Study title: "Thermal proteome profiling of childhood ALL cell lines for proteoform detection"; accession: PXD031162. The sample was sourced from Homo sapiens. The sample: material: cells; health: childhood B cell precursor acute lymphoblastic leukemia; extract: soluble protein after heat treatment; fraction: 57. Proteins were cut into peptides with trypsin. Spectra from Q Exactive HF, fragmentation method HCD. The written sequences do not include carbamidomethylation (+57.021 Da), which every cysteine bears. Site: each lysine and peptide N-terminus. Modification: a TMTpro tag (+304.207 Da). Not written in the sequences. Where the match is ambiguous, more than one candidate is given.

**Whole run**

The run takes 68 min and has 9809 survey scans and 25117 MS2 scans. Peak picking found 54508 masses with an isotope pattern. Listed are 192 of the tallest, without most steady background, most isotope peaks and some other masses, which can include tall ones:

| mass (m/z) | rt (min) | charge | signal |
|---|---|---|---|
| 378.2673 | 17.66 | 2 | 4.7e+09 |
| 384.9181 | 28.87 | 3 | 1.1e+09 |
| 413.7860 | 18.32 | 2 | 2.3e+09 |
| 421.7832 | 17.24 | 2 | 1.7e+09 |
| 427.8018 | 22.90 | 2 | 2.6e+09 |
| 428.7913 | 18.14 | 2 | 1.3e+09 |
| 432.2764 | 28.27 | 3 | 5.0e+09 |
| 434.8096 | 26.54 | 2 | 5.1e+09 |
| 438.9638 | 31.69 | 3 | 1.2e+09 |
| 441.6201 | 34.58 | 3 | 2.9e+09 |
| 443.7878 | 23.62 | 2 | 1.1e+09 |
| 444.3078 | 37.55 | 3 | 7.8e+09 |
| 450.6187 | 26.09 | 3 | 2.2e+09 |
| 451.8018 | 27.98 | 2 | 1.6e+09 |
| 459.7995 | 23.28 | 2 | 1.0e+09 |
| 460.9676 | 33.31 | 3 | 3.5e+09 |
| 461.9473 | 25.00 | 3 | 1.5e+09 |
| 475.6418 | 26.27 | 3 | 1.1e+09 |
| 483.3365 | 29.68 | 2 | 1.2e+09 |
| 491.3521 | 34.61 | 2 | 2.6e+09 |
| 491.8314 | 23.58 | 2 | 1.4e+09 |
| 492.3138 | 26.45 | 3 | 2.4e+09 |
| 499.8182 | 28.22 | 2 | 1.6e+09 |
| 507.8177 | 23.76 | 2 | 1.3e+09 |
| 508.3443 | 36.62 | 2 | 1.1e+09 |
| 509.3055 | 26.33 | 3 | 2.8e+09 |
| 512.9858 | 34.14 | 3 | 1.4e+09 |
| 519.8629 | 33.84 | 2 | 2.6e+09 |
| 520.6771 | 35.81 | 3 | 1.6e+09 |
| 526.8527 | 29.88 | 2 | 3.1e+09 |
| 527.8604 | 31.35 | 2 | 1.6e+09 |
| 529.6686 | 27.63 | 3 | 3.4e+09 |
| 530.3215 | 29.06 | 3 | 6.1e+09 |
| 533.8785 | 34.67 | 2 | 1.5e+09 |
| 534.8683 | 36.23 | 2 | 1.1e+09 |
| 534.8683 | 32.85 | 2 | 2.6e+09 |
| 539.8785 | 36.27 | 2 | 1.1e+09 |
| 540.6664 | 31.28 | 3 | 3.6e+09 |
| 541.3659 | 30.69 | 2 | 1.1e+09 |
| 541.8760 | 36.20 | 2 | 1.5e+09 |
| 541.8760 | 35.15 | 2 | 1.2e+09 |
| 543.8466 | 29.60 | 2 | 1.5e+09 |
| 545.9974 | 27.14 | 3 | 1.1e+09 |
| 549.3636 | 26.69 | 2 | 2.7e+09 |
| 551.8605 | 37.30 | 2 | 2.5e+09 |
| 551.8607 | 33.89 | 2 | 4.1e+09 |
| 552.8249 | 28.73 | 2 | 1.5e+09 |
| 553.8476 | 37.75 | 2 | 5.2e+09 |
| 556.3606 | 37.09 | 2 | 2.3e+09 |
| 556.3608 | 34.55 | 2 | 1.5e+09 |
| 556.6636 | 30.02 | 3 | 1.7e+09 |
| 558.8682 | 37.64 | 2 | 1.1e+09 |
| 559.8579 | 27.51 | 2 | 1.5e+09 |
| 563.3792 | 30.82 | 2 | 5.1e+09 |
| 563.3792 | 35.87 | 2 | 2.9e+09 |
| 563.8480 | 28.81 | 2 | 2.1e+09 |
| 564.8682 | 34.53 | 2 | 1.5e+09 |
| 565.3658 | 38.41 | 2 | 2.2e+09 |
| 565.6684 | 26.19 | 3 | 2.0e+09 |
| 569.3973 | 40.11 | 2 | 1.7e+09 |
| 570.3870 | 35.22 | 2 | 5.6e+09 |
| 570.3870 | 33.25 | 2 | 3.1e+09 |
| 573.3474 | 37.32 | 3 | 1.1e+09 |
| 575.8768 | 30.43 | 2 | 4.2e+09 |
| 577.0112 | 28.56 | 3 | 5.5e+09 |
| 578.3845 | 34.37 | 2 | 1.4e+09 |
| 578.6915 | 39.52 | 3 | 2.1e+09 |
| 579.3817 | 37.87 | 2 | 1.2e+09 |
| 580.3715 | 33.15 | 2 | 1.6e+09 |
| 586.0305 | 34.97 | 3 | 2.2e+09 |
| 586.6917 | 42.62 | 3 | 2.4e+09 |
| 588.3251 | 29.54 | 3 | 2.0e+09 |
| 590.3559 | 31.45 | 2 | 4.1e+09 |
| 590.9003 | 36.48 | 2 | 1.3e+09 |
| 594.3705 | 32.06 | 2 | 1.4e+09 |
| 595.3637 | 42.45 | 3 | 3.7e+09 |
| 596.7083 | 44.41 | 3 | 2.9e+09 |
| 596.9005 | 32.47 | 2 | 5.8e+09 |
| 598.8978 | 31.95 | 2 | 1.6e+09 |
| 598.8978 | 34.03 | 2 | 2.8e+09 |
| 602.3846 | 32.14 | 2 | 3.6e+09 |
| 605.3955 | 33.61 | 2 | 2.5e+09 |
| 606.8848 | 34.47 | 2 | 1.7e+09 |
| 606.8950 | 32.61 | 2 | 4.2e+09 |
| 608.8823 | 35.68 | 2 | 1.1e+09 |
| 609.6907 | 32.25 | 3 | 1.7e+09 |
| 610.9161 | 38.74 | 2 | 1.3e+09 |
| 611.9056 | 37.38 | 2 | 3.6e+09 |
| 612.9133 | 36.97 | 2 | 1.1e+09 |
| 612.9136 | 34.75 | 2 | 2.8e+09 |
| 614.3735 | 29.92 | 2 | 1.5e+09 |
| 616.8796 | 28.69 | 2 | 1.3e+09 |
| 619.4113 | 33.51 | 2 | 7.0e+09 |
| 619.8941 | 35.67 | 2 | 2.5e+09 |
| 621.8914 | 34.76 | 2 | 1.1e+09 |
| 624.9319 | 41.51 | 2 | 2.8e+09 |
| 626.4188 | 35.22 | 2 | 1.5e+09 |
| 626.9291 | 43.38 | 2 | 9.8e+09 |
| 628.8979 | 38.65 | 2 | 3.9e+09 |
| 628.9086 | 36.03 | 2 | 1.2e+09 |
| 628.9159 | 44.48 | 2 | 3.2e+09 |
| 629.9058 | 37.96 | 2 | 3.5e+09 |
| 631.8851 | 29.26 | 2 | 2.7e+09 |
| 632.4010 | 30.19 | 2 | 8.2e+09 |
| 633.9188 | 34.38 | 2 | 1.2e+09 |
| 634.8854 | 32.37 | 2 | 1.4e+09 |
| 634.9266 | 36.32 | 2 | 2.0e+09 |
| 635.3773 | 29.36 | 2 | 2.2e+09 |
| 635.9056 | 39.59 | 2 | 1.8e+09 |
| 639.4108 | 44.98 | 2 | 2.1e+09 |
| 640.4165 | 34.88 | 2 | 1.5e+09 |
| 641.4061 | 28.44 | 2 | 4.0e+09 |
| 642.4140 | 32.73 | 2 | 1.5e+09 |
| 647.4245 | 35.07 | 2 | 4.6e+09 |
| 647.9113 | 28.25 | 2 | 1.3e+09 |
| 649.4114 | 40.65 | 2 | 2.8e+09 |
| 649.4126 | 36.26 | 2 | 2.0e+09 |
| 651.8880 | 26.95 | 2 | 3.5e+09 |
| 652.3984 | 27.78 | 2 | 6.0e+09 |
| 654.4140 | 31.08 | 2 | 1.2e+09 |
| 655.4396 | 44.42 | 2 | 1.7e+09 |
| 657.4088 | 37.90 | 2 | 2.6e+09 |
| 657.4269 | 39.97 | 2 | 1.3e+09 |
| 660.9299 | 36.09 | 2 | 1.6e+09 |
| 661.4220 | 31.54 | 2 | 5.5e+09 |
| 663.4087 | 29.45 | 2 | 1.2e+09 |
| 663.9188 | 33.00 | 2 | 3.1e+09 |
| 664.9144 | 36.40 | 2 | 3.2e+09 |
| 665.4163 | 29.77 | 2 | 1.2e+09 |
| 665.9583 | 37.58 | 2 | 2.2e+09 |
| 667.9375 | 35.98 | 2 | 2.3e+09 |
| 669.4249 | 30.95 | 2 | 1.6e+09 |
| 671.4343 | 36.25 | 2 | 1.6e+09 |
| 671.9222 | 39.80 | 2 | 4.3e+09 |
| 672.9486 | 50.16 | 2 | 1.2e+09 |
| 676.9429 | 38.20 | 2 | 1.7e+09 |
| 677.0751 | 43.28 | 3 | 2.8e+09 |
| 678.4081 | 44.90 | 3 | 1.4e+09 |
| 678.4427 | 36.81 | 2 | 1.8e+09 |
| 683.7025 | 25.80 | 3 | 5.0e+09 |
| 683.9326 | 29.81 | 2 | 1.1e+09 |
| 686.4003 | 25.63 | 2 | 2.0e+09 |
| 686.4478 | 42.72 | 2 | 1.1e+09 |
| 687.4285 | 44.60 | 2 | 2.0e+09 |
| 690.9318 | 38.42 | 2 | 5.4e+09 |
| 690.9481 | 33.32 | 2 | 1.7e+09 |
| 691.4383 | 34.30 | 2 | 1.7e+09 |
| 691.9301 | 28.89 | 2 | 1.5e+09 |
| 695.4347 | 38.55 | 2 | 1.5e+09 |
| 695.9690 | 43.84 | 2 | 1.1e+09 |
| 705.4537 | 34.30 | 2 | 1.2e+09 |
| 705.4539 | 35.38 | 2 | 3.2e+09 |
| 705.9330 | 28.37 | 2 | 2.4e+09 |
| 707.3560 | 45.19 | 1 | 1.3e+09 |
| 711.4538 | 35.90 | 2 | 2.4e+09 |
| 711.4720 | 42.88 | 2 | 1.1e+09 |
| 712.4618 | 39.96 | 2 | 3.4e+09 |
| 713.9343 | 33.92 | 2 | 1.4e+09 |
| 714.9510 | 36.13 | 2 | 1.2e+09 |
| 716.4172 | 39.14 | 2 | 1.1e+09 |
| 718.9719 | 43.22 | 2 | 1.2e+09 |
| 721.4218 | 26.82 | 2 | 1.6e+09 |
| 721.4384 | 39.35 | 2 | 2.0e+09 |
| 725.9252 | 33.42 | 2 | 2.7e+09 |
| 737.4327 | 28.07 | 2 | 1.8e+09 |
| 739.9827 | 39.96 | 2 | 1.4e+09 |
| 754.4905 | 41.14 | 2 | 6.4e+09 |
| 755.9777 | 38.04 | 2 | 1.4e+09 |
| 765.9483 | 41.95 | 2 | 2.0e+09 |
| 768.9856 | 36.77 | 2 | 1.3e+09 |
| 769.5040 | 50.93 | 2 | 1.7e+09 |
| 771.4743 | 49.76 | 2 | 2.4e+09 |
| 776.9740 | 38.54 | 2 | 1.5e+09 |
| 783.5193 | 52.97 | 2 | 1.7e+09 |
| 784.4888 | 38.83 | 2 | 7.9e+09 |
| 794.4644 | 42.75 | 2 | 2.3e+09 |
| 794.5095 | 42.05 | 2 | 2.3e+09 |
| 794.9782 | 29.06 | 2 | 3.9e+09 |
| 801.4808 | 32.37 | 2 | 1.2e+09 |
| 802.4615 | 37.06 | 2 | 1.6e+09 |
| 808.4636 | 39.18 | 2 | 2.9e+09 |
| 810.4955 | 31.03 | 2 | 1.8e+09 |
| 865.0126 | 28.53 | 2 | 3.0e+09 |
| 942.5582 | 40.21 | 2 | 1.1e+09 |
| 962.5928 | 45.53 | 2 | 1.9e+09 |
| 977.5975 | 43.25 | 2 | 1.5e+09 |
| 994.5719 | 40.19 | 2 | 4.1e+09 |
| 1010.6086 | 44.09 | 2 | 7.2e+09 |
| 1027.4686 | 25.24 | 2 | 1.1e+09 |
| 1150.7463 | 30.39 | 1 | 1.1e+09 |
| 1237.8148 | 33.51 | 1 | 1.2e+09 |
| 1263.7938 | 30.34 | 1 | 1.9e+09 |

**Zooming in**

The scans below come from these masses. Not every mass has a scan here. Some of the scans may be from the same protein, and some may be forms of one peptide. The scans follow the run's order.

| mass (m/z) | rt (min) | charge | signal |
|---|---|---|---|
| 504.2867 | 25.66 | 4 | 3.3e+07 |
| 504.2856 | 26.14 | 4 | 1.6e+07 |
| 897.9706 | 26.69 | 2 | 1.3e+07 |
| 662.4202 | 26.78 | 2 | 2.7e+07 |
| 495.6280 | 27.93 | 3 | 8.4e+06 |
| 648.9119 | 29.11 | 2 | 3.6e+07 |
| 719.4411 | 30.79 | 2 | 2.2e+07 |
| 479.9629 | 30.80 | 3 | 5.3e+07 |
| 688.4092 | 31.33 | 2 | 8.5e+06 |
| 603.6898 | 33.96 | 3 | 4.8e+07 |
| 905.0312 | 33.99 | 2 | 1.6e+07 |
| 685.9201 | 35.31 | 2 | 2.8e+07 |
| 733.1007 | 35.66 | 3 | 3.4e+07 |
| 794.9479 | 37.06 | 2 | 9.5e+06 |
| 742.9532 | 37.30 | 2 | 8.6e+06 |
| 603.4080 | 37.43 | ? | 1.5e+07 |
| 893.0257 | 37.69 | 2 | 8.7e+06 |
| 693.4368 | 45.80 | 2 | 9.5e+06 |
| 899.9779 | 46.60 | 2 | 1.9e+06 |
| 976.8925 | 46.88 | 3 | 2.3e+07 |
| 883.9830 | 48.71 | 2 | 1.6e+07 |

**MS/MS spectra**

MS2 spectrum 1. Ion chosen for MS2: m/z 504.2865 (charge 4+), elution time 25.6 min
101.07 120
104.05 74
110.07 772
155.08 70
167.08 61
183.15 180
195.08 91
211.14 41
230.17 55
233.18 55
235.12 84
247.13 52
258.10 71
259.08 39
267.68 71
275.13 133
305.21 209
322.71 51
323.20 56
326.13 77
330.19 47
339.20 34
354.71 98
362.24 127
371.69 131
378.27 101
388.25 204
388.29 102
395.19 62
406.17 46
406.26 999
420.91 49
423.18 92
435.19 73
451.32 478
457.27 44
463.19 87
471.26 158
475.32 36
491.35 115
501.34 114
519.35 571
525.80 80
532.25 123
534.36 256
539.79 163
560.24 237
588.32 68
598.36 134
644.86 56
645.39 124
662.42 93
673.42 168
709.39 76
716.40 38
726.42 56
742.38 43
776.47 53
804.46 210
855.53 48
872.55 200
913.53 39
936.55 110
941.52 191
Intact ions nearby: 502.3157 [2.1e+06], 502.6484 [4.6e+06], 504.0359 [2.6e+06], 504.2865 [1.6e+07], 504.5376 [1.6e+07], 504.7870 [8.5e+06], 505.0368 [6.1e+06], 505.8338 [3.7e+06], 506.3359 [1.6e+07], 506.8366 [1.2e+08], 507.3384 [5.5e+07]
Potential peptides:
#1 TLPGMHHPIQM(ox)K | 0.99
From: CUGBP Elav-like family member 2 (CELF2, O95319)
Labelled peaks: 451.32 [y1], 598.36 [y2], 726.42 [y3], 936.55 [y5], 406.26 [b1], 519.35 [b2], 673.42 [b4], 804.46 [b5], 941.52 [b6], 471.26 [b6 2+], 539.79 [b7 2+], 588.32 [b8 2+], 644.86 [b9 2+], 534.36 [y2-CH4SO], 662.42 [y3-CH4SO], 709.39 [y3-NH3], 872.55 [y5-CH4SO], 501.34 [b2-H2O], 378.27 [a1], 491.35 [a2], 776.47 [a5], 913.53 [a6], 155.08 [PG internal], 183.15 [LP-CO internal], 211.14 [LP internal], 235.12 [HP internal], 247.13 [HH-CO internal], 275.13 [HH internal], 326.13 [GMH internal], 339.20 [PIQ internal], 406.17 [MHH internal], 423.18 [PGMH internal], 463.19 [GMHH internal], 560.24 [PGMHH internal], 101.07 [Imm-Q], 104.05 [Imm-M], 110.07 [Imm-H], 305.21 [whole tag]

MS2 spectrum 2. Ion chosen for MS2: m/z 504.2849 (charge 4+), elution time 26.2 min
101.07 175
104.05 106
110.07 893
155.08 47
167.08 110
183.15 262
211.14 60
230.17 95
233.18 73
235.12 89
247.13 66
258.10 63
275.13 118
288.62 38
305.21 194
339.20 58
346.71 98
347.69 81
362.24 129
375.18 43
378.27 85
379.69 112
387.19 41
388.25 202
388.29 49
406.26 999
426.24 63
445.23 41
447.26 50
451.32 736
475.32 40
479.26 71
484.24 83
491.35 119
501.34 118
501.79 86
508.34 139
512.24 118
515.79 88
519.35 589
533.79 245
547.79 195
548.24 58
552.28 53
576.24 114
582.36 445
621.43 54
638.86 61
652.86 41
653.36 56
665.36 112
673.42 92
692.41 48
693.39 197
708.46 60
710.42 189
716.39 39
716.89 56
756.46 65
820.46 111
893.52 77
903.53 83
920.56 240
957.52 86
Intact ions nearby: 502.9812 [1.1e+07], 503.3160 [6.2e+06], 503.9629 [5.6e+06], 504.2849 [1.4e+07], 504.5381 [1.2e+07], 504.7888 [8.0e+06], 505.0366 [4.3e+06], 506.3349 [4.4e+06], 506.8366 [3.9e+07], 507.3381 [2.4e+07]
Same precursor as scan 1. A modification may sit on another residue here, which would move the fragments between the two sites. Shared peaks include that scan's b1, b2, b4 and y1.
Potential peptides:
#1 TLPGM(ox)HHPIQMK | 0.99
From: CUGBP Elav-like family member 2 (CELF2, O95319)
Labelled peaks: 451.32 [y1], 582.36 [y2], 710.42 [y3], 920.56 [y5], 406.26 [b1], 519.35 [b2], 673.42 [b4], 820.46 [b5], 957.52 [b6], 479.26 [b6 2+], 547.79 [b7 2+], 652.86 [b9 2+], 716.89 [b10 2+], 692.41 [y3-H2O], 693.39 [y3-NH3], 903.53 [y5-NH3], 501.34 [b2-H2O], 756.46 [b5-CH4SO], 893.52 [b6-CH4SO], 378.27 [a1], 491.35 [a2], 155.08 [PG internal], 183.15 [LP-CO internal], 211.14 [LP internal], 235.12 [HP internal], 247.13 [HH-CO internal], 275.13 [HH internal], 339.20 [PIQ internal], 576.24 [PGM(ox)HH internal], 101.07 [Imm-Q], 104.05 [Imm-M], 110.07 [Imm-H], 305.21 [whole tag], 653.36 [b9 2+ isotope]

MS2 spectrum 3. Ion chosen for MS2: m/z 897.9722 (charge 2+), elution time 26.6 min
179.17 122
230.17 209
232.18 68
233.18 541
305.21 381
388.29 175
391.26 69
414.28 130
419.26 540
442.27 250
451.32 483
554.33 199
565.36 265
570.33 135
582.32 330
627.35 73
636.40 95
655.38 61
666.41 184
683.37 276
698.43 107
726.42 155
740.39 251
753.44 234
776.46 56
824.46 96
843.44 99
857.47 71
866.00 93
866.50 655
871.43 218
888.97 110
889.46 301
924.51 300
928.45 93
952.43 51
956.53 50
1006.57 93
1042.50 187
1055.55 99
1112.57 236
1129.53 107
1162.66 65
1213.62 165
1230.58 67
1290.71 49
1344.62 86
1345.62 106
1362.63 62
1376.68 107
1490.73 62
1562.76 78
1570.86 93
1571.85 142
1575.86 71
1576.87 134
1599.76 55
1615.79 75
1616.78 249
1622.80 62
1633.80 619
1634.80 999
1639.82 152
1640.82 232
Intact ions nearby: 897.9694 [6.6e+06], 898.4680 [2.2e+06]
Potential peptides:
#1 NYTGMGNSTNK | 0.99
From: ATP-dependent RNA helicase A (DHX9, Q08211)
Labelled peaks: 451.32 [y1], 565.36 [y2], 666.41 [y3], 753.44 [y4], 924.51 [y6], 1055.55 [y7], 1112.57 [y8], 1213.62 [y9], 1376.68 [y10], 419.26 [b1], 582.32 [b2], 683.37 [b3], 740.39 [b4], 871.43 [b5], 928.45 [b6], 1042.50 [b7], 1129.53 [b8], 1230.58 [b9], 1344.62 [b10], 391.26 [a1], 554.33 [a2], 655.38 [a3], 843.44 [a5], 888.97 [p-H2O 2+], 889.46 [p-NH3 2+], 305.21 [whole tag], 1345.62 [b10 isotope]

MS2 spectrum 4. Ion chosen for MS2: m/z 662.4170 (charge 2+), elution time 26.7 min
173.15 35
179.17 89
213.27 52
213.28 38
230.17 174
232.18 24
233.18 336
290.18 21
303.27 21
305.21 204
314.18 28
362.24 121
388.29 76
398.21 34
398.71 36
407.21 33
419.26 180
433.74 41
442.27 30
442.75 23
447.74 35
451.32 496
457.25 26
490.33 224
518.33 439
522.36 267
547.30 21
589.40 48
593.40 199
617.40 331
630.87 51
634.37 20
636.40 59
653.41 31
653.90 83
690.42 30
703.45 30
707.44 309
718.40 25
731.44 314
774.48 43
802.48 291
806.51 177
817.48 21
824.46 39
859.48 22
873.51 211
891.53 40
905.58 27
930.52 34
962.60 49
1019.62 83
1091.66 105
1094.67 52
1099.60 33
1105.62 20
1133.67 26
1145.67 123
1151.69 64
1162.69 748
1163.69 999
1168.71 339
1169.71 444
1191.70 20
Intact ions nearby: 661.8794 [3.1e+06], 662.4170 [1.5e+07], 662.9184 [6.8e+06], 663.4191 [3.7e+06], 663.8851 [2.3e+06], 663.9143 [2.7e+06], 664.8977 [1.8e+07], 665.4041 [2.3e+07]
Potential peptides:
#1 GGVVNAAK | 0.99
From: U2 snRNP-associated SURP motif-containing protein (U2SURP, O15042)
Labelled peaks: 451.32 [y1], 522.36 [y2], 593.40 [y3], 707.44 [y4], 806.51 [y5], 905.58 [y6], 962.60 [y7], 362.24 [b1], 419.26 [b2], 518.33 [b3], 617.40 [b4], 731.44 [b5], 802.48 [b6], 873.51 [b7], 690.42 [y4-NH3], 490.33 [a3], 589.40 [a4], 703.45 [a5], 774.48 [a6], 653.41 [p-H2O 2+], 653.90 [p-NH3 2+], 305.21 [whole tag]

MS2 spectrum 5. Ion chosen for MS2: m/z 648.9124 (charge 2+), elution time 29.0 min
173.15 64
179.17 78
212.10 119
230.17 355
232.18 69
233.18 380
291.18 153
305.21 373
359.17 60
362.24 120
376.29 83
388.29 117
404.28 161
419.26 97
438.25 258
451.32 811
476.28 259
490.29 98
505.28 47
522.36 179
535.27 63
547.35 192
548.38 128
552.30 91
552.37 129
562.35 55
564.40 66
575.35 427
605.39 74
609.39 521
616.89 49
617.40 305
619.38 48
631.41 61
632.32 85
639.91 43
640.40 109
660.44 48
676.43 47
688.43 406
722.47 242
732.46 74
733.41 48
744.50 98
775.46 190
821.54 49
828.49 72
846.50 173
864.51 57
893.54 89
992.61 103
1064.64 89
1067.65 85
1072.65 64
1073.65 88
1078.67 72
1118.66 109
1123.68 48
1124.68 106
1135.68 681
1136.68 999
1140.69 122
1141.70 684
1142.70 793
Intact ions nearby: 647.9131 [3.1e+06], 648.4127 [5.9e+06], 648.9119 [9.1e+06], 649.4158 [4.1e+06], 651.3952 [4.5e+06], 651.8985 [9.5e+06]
Potential peptides:
#1 GNVISAK | 0.99
From: CUGBP Elav-like family member 2 (CELF2, O95319)
Labelled peaks: 451.32 [y1], 522.36 [y2], 609.39 [y3], 722.47 [y4], 821.54 [y5], 362.24 [b1], 476.28 [b2], 575.35 [b3], 688.43 [b4], 775.46 [b5], 846.50 [b6], 828.49 [b6-H2O], 547.35 [a3], 660.44 [a4], 639.91 [p-H2O 2+], 640.40 [p-NH3 2+], 305.21 [whole tag]

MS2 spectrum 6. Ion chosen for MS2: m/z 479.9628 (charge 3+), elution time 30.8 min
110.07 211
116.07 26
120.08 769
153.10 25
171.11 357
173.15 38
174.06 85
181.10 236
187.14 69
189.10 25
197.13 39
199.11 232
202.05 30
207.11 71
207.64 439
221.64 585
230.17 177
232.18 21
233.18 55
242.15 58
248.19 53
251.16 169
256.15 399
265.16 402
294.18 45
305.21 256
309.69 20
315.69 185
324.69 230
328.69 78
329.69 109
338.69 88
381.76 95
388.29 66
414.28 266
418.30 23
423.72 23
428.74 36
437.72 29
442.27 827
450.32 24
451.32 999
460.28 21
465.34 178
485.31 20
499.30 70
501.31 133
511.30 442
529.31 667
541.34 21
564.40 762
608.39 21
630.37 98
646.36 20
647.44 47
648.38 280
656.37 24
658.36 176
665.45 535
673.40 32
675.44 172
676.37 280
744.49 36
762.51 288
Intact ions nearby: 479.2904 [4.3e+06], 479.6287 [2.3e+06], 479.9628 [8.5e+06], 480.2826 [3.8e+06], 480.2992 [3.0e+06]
Potential peptides:
#1 HSFPTLK | 0.98
From: Protein disulfide-isomerase (P4HB, P07237)
Labelled peaks: 451.32 [y1], 564.40 [y2], 665.45 [y3], 762.51 [y4], 381.76 [y4 2+], 442.27 [b1], 221.64 [b1 2+], 529.31 [b2], 265.16 [b2 2+], 676.37 [b3], 338.69 [b3 2+], 647.44 [y3-H2O], 744.49 [y4-H2O], 511.30 [b2-H2O], 256.15 [b2-H2O 2+], 658.36 [b3-H2O], 329.69 [b3-H2O 2+], 428.74 [b5-H2O 2+], 414.28 [a1], 501.31 [a2], 648.38 [a3], 171.11 [PT-CO internal], 181.10 [PT-H2O internal], 199.11 [PT internal], 110.07 [Imm-H], 120.08 [Imm-F], 305.21 [whole tag]

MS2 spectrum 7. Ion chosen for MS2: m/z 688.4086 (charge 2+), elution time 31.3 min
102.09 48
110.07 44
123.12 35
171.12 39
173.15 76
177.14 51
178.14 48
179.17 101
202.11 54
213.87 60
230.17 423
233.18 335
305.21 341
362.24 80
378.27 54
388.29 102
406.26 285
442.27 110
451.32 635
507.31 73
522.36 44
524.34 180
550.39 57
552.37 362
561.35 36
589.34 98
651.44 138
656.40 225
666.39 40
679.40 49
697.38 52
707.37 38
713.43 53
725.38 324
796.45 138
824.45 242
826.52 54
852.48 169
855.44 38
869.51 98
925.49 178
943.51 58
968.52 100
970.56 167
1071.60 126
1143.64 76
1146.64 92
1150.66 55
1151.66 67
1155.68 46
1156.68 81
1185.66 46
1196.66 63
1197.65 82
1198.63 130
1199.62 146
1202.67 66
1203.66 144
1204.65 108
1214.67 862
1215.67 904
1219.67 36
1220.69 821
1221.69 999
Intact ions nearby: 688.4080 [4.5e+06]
Potential peptides: unknown

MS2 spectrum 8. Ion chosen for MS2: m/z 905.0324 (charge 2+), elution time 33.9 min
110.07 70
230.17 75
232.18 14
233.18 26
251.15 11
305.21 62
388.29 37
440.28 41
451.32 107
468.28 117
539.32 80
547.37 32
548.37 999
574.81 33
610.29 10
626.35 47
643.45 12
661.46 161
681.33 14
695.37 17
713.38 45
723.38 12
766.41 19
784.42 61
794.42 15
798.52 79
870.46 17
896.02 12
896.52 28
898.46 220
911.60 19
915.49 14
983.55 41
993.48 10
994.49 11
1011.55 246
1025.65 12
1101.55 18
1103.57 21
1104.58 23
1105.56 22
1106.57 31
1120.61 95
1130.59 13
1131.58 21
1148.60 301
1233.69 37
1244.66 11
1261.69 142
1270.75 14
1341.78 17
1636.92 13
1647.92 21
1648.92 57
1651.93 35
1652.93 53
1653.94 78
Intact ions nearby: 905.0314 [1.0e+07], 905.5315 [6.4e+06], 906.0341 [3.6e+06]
Potential peptides:
#1 YASSANLHLPK | 0.99
From: Alpha-1-antiproteinase (SERPINA1, P34955, Bos taurus), a common contaminant
Labelled peaks: 451.32 [y1], 548.37 [y2], 661.46 [y3], 798.52 [y4], 911.60 [y5], 1025.65 [y6], 1270.75 [y9], 1341.78 [y10], 468.28 [b1], 539.32 [b2], 626.35 [b3], 713.38 [b4], 784.42 [b5], 898.46 [b6], 1011.55 [b7], 1148.60 [b8], 574.81 [b8 2+], 1261.69 [b9], 643.45 [y3-H2O], 695.37 [b4-H2O], 766.41 [b5-H2O], 1130.59 [b8-H2O], 1131.58 [b8-NH3], 1244.66 [b9-NH3], 440.28 [a1], 870.46 [a6], 983.55 [a7], 1120.61 [a8], 1233.69 [a9], 896.02 [p-H2O 2+], 896.52 [p-NH3 2+], 251.15 [LH internal], 110.07 [Imm-H], 305.21 [whole tag]

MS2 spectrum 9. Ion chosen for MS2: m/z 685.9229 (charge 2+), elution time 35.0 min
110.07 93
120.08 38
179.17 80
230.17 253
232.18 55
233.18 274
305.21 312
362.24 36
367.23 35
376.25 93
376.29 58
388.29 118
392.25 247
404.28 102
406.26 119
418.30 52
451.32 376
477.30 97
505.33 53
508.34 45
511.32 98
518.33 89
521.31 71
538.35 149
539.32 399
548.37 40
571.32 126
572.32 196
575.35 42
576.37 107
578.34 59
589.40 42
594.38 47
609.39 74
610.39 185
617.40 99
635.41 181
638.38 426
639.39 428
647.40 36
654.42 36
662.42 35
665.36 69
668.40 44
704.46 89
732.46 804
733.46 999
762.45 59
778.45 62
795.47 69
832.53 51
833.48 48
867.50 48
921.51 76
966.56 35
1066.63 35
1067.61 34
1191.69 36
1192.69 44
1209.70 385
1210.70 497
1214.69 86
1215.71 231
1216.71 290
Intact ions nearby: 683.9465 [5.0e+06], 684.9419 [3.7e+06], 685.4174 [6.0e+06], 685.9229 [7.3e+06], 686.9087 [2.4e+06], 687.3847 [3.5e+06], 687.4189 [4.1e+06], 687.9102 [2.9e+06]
Potential peptides:
#1 ATVWASK | 0.90
From: ATP-dependent RNA helicase A (DHX9, Q08211)
Labelled peaks: 451.32 [y1], 538.35 [y2], 609.39 [y3], 795.47 [y4], 376.25 [b1], 477.30 [b2], 576.37 [b3], 762.45 [b4], 778.45 [y4-NH3], 548.37 [a3], 305.21 [whole tag]

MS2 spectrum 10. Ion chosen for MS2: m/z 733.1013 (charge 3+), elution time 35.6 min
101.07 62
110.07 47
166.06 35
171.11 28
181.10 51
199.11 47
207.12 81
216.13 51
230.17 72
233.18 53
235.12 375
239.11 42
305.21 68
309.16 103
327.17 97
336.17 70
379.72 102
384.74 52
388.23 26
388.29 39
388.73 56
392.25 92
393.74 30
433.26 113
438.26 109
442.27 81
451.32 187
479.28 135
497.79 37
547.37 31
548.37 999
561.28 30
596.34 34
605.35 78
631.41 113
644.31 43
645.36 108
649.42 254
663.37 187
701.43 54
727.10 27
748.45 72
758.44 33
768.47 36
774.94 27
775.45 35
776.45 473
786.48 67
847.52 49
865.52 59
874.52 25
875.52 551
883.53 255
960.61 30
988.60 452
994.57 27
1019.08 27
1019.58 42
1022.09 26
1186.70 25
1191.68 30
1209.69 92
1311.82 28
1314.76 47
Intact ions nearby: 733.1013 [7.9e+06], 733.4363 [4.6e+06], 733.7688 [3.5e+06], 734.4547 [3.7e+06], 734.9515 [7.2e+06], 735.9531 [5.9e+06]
Potential peptides:
#1 SSPSLVLPTQPHTPK | 0.99
From: CREB-regulated transcription coactivator 2 (CRTC2, Q53ET0)
Labelled peaks: 451.32 [y1], 548.37 [y2], 649.42 [y3], 786.48 [y4], 393.74 [y4 2+], 883.53 [y5], 442.27 [y5 2+], 1209.69 [y8], 605.35 [y8 2+], 392.25 [b1], 479.28 [b2], 663.37 [b4], 776.45 [b5], 875.52 [b6], 988.60 [b7], 1186.70 [b9], 1314.76 [b10], 774.94 [b12 2+], 631.41 [y3-H2O], 768.47 [y4-H2O], 384.74 [y4-H2O 2+], 865.52 [y5-H2O], 433.26 [y5-H2O 2+], 994.57 [y6-NH3], 497.79 [y6-NH3 2+], 1191.68 [y8-H2O], 596.34 [y8-H2O 2+], 645.36 [b4-H2O], 758.44 [b5-H2O], 748.45 [a5], 847.52 [a6], 960.61 [a7], 727.10 [p-H2O 3+], 171.11 [PT-CO internal], 181.10 [PT-H2O internal], 199.11 [PT internal], 207.12 [PH-CO internal], 235.12 [PH internal], 239.11 [HT internal], 309.16 [PTQ-H2O internal], 327.17 [PTQ internal], 336.17 [PHT internal], 561.28 [PTQPH internal], 101.07 [Imm-Q], 110.07 [Imm-H], 305.21 [whole tag], 775.45 [b12 2+ isotope]

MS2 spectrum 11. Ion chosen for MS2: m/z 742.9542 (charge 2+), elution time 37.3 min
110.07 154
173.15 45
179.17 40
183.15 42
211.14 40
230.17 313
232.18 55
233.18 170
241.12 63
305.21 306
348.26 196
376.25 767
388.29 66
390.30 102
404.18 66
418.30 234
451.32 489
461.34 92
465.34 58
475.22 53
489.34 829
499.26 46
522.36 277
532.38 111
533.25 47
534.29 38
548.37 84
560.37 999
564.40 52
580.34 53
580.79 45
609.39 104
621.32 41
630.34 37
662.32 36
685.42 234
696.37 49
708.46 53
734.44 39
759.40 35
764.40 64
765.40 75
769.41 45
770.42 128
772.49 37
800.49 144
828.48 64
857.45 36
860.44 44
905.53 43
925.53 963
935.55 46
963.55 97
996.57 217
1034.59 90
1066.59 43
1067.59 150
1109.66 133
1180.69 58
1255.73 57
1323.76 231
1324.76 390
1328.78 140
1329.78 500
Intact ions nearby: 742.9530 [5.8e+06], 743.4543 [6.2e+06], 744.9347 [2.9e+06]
Potential peptides:
#1 ALAPE(me)YAK | 0.90
From: Protein disulfide-isomerase (P4HB, P07237)
Labelled peaks: 451.32 [y1], 522.36 [y2], 685.42 [y3], 828.48 [y4], 925.53 [y5], 996.57 [y6], 1109.66 [y7], 376.25 [b1], 489.34 [b2], 560.37 [b3], 800.49 [b5], 963.55 [b6], 1034.59 [b7], 348.26 [a1], 461.34 [a2], 532.38 [a3], 772.49 [a5], 935.55 [a6], 734.44 [p-NH3 2+], 241.12 [PE(me) internal], 404.18 [PE(me)Y internal], 475.22 [APE(me)Y internal], 305.21 [whole tag]

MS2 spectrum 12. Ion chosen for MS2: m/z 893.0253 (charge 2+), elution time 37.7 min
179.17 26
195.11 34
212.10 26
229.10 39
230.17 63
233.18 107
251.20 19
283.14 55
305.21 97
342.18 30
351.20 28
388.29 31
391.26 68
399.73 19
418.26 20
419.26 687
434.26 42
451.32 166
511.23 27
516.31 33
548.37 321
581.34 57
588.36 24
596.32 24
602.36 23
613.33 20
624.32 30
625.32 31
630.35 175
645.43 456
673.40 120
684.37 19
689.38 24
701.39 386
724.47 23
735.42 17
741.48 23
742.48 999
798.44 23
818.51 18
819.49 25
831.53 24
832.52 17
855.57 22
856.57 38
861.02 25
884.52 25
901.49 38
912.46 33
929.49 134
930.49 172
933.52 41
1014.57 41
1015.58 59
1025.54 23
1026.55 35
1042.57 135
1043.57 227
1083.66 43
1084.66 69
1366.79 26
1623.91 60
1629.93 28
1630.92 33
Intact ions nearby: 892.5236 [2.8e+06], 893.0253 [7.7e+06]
Potential peptides:
#1 NPNAPMLPPPK picked at isotope +1 | 0.99
From: U2 snRNP-associated SURP motif-containing protein (U2SURP, O15042)
Labelled peaks: 451.32 [y1], 548.37 [y2], 645.43 [y3], 742.48 [y4], 855.57 [y5], 1083.66 [y7], 419.26 [b1], 516.31 [b2], 630.35 [b3], 701.39 [b4], 798.44 [b5], 929.49 [b6], 1042.57 [b7], 724.47 [y4-H2O], 613.33 [b3-NH3], 684.37 [b4-NH3], 912.46 [b6-NH3], 1025.54 [b7-NH3], 391.26 [a1], 602.36 [a3], 673.40 [a4], 901.49 [a6], 1014.57 [a7], 195.11 [PP internal], 212.10 [PN internal], 229.10 [PM internal], 283.14 [PNA internal], 342.18 [PML internal], 511.23 [PNAPM internal], 624.32 [PNAPML internal], 305.21 [whole tag], 625.32 [PNAPML internal isotope], 856.57 [y5 isotope], 930.49 [b6 isotope], 1015.58 [a7 isotope], 1026.55 [b7-NH3 isotope], 1043.57 [b7 isotope], 1084.66 [y7 isotope]

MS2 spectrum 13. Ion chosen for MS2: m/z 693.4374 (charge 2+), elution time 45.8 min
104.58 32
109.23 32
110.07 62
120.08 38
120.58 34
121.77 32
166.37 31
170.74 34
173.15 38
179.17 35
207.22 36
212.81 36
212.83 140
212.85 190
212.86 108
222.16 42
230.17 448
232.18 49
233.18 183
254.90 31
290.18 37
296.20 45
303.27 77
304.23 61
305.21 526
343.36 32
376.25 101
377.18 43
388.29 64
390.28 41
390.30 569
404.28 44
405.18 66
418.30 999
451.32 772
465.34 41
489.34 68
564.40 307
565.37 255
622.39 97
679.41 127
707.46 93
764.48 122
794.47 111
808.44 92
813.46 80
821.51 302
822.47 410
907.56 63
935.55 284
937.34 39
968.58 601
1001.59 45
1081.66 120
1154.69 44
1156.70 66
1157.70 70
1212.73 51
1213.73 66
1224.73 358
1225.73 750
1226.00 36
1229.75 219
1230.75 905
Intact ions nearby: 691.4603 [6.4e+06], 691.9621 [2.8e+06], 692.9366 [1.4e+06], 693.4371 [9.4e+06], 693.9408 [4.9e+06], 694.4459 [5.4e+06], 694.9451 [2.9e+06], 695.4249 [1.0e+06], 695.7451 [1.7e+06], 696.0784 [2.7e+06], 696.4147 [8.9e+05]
Potential peptides:
#1 IFGGE(me)IK | 0.90
From: Protein disulfide-isomerase (P4HB, P07237)
Labelled peaks: 451.32 [y1], 564.40 [y2], 707.46 [y3], 764.48 [y4], 821.51 [y5], 968.58 [y6], 418.30 [b1], 565.37 [b2], 622.39 [b3], 679.41 [b4], 822.47 [b5], 935.55 [b6], 390.30 [a1], 794.47 [a5], 907.56 [a6], 405.18 [FGGE(me) internal], 120.08 [Imm-F], 305.21 [whole tag]

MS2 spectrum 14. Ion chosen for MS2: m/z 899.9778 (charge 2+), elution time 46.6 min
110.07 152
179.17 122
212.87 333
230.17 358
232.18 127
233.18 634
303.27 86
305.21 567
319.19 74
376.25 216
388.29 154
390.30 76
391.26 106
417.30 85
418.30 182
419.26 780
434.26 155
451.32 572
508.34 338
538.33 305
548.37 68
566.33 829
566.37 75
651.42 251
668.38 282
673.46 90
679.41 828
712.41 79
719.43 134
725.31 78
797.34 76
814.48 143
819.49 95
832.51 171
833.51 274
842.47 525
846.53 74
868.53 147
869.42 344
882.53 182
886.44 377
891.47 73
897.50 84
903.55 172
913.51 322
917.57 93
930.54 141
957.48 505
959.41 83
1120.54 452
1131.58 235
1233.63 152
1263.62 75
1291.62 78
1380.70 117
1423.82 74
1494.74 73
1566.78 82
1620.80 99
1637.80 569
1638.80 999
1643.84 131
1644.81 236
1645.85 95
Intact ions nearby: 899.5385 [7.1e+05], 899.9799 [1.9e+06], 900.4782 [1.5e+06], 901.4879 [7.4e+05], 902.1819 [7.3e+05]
Potential peptides:
#1 NFLYAW(diox)CGK | 0.90
From: ATP-dependent RNA helicase A (DHX9, Q08211)
Labelled peaks: 451.32 [y1], 508.34 [y2], 668.38 [y3], 886.44 [y4], 957.48 [y5], 1120.54 [y6], 1233.63 [y7], 1380.70 [y8], 419.26 [b1], 566.33 [b2], 679.41 [b3], 842.47 [b4], 913.51 [b5], 1131.58 [b6], 1291.62 [b7], 869.42 [y4-NH3], 391.26 [a1], 538.33 [a2], 651.42 [a3], 814.48 [a4], 1263.62 [a7], 305.21 [whole tag]

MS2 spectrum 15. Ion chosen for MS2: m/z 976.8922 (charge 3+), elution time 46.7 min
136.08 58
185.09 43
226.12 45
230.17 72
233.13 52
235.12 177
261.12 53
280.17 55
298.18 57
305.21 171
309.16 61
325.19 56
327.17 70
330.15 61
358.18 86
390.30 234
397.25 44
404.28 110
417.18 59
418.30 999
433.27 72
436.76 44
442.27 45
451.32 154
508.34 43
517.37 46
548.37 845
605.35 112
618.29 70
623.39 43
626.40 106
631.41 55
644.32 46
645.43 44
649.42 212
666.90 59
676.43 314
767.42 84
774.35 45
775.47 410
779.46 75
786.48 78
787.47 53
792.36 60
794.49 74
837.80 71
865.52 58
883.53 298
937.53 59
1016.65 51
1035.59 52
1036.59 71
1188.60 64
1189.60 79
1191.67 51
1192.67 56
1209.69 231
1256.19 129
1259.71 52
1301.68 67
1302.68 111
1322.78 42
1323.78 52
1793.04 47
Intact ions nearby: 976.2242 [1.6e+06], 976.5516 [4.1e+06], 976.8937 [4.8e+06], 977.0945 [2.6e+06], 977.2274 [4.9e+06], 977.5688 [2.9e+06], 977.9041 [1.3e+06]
Potential peptides:
#1 LPPYPYSSPSLVLPTQPHTPK picked at isotope +1 | 0.99
From: CREB-regulated transcription coactivator 2 (CRTC2, Q53ET0)
Labelled peaks: 451.32 [y1], 548.37 [y2], 649.42 [y3], 786.48 [y4], 883.53 [y5], 442.27 [y5 2+], 1209.69 [y8], 605.35 [y8 2+], 1322.78 [y9], 418.30 [b1], 775.47 [b4], 1035.59 [b6], 631.41 [y3-H2O], 865.52 [y5-H2O], 433.27 [y5-H2O 2+], 1192.67 [y8-NH3], 390.30 [a1], 185.09 [SP internal], 226.12 [QP internal], 233.13 [PY-CO internal], 235.12 [PH internal], 261.12 [PY internal], 280.17 [PSL-H2O internal], 298.18 [PSL internal], 309.16 [PTQ-H2O internal], 327.17 [PTQ internal], 358.18 [PPY internal], 397.25 [PSLV internal], 618.29 [PPYPY internal], 136.08 [Imm-Y], 305.21 [whole tag], 1036.59 [b6 isotope], 1323.78 [y9 isotope]

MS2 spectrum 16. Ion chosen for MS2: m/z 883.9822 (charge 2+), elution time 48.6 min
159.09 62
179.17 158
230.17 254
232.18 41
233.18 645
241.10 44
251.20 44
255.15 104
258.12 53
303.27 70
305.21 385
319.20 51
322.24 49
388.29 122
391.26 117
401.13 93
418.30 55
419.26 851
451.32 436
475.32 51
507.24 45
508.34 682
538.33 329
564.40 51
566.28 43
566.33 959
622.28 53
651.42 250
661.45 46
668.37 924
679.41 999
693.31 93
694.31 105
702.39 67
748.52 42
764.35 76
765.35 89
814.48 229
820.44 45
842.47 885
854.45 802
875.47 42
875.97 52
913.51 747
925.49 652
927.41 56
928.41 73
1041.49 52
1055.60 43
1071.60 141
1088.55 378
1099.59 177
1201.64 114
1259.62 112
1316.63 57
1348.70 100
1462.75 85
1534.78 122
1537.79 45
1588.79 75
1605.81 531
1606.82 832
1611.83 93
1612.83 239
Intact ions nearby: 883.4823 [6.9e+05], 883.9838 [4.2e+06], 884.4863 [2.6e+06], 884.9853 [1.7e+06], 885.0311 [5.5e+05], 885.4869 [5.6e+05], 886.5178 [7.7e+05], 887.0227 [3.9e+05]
Against scan 14, this peptide measures about 31.99 Da lighter. Shared peaks include that scan's b1, b2, b3, b4, b5, y1, y2 and y3. Shifted by that mass: that scan's b6 to 1099.59, b7 to 1259.62, y4 to 854.45, y5 to 925.49, y6 to 1088.55.
Potential peptides:
#1 NFLYAWCGK | 0.99
From: ATP-dependent RNA helicase A (DHX9, Q08211)
Labelled peaks: 451.32 [y1], 508.34 [y2], 668.37 [y3], 854.45 [y4], 925.49 [y5], 1088.55 [y6], 1201.64 [y7], 1348.70 [y8], 419.26 [b1], 566.33 [b2], 679.41 [b3], 842.47 [b4], 913.51 [b5], 1099.59 [b6], 1259.62 [b7], 1316.63 [b8], 391.26 [a1], 538.33 [a2], 651.42 [a3], 814.48 [a4], 1071.60 [a6], 875.47 [p-NH3 2+], 258.12 [AW internal], 159.09 [Imm-W], 305.21 [whole tag], 875.97 [p-NH3 2+ isotope]

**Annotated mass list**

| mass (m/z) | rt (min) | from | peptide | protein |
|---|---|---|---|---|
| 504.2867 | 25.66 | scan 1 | TLPGMHHPIQM(ox)K | CELF2 |
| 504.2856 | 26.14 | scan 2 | TLPGM(ox)HHPIQMK | CELF2 |
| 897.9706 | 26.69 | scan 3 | NYTGMGNSTNK | DHX9 |
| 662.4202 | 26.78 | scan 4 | GGVVNAAK | U2SURP |
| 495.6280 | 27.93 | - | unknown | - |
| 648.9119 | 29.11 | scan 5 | GNVISAK | CELF2 |
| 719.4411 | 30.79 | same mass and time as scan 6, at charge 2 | HSFPTLK | P4HB |
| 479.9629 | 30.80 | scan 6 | HSFPTLK | P4HB |
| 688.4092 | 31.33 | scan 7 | unknown | - |
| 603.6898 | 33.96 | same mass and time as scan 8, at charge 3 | YASSANLHLPK | SERPINA1 of Bos taurus, a contaminant |
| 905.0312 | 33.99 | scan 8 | YASSANLHLPK | SERPINA1 of Bos taurus, a contaminant |
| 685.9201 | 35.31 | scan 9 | ATVWASK | DHX9 |
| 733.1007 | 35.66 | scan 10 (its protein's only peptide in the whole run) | SSPSLVLPTQPHTPK | CRTC2 (rests on one peptide) |
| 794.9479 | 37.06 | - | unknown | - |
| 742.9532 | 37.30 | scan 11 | ALAPE(me)YAK | P4HB |
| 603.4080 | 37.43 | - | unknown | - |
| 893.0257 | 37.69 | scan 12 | NPNAPMLPPPK picked at isotope +1 | U2SURP |
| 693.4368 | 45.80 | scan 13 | IFGGE(me)IK | P4HB |
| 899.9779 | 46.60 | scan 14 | NFLYAW(diox)CGK | DHX9 |
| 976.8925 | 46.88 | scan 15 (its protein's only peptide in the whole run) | LPPYPYSSPSLVLPTQPHTPK picked at isotope +1 | CRTC2 (rests on one peptide) |
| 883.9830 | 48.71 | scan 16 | NFLYAWCGK | DHX9 |

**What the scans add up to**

- Scans 1, 2 and 5: 2 peptides of CUGBP Elav-like family member 2 (CELF2, O95319). These scans cover residues 108-119 and 447-453 of its 508 residues.
- Scans 3, 9, 14 and 16: 3 peptides of ATP-dependent RNA helicase A (DHX9, Q08211). These scans cover residues 6-14, 44-54 and 749-755 of its 1270 residues.
- Scans 4 and 12: 2 peptides of U2 snRNP-associated SURP motif-containing protein (U2SURP, O15042). These scans cover residues 138-145 and 393-403 of its 1029 residues.
- Scans 6, 11 and 13: 3 peptides of Protein disulfide-isomerase (P4HB, P07237). These scans cover residues 58-65, 248-254 and 438-444 of its 508 residues.
- Scans 10 and 15: 2 peptides of CREB-regulated transcription coactivator 2 (CRTC2, Q53ET0). These scans cover residues 483-503 of its 693 residues.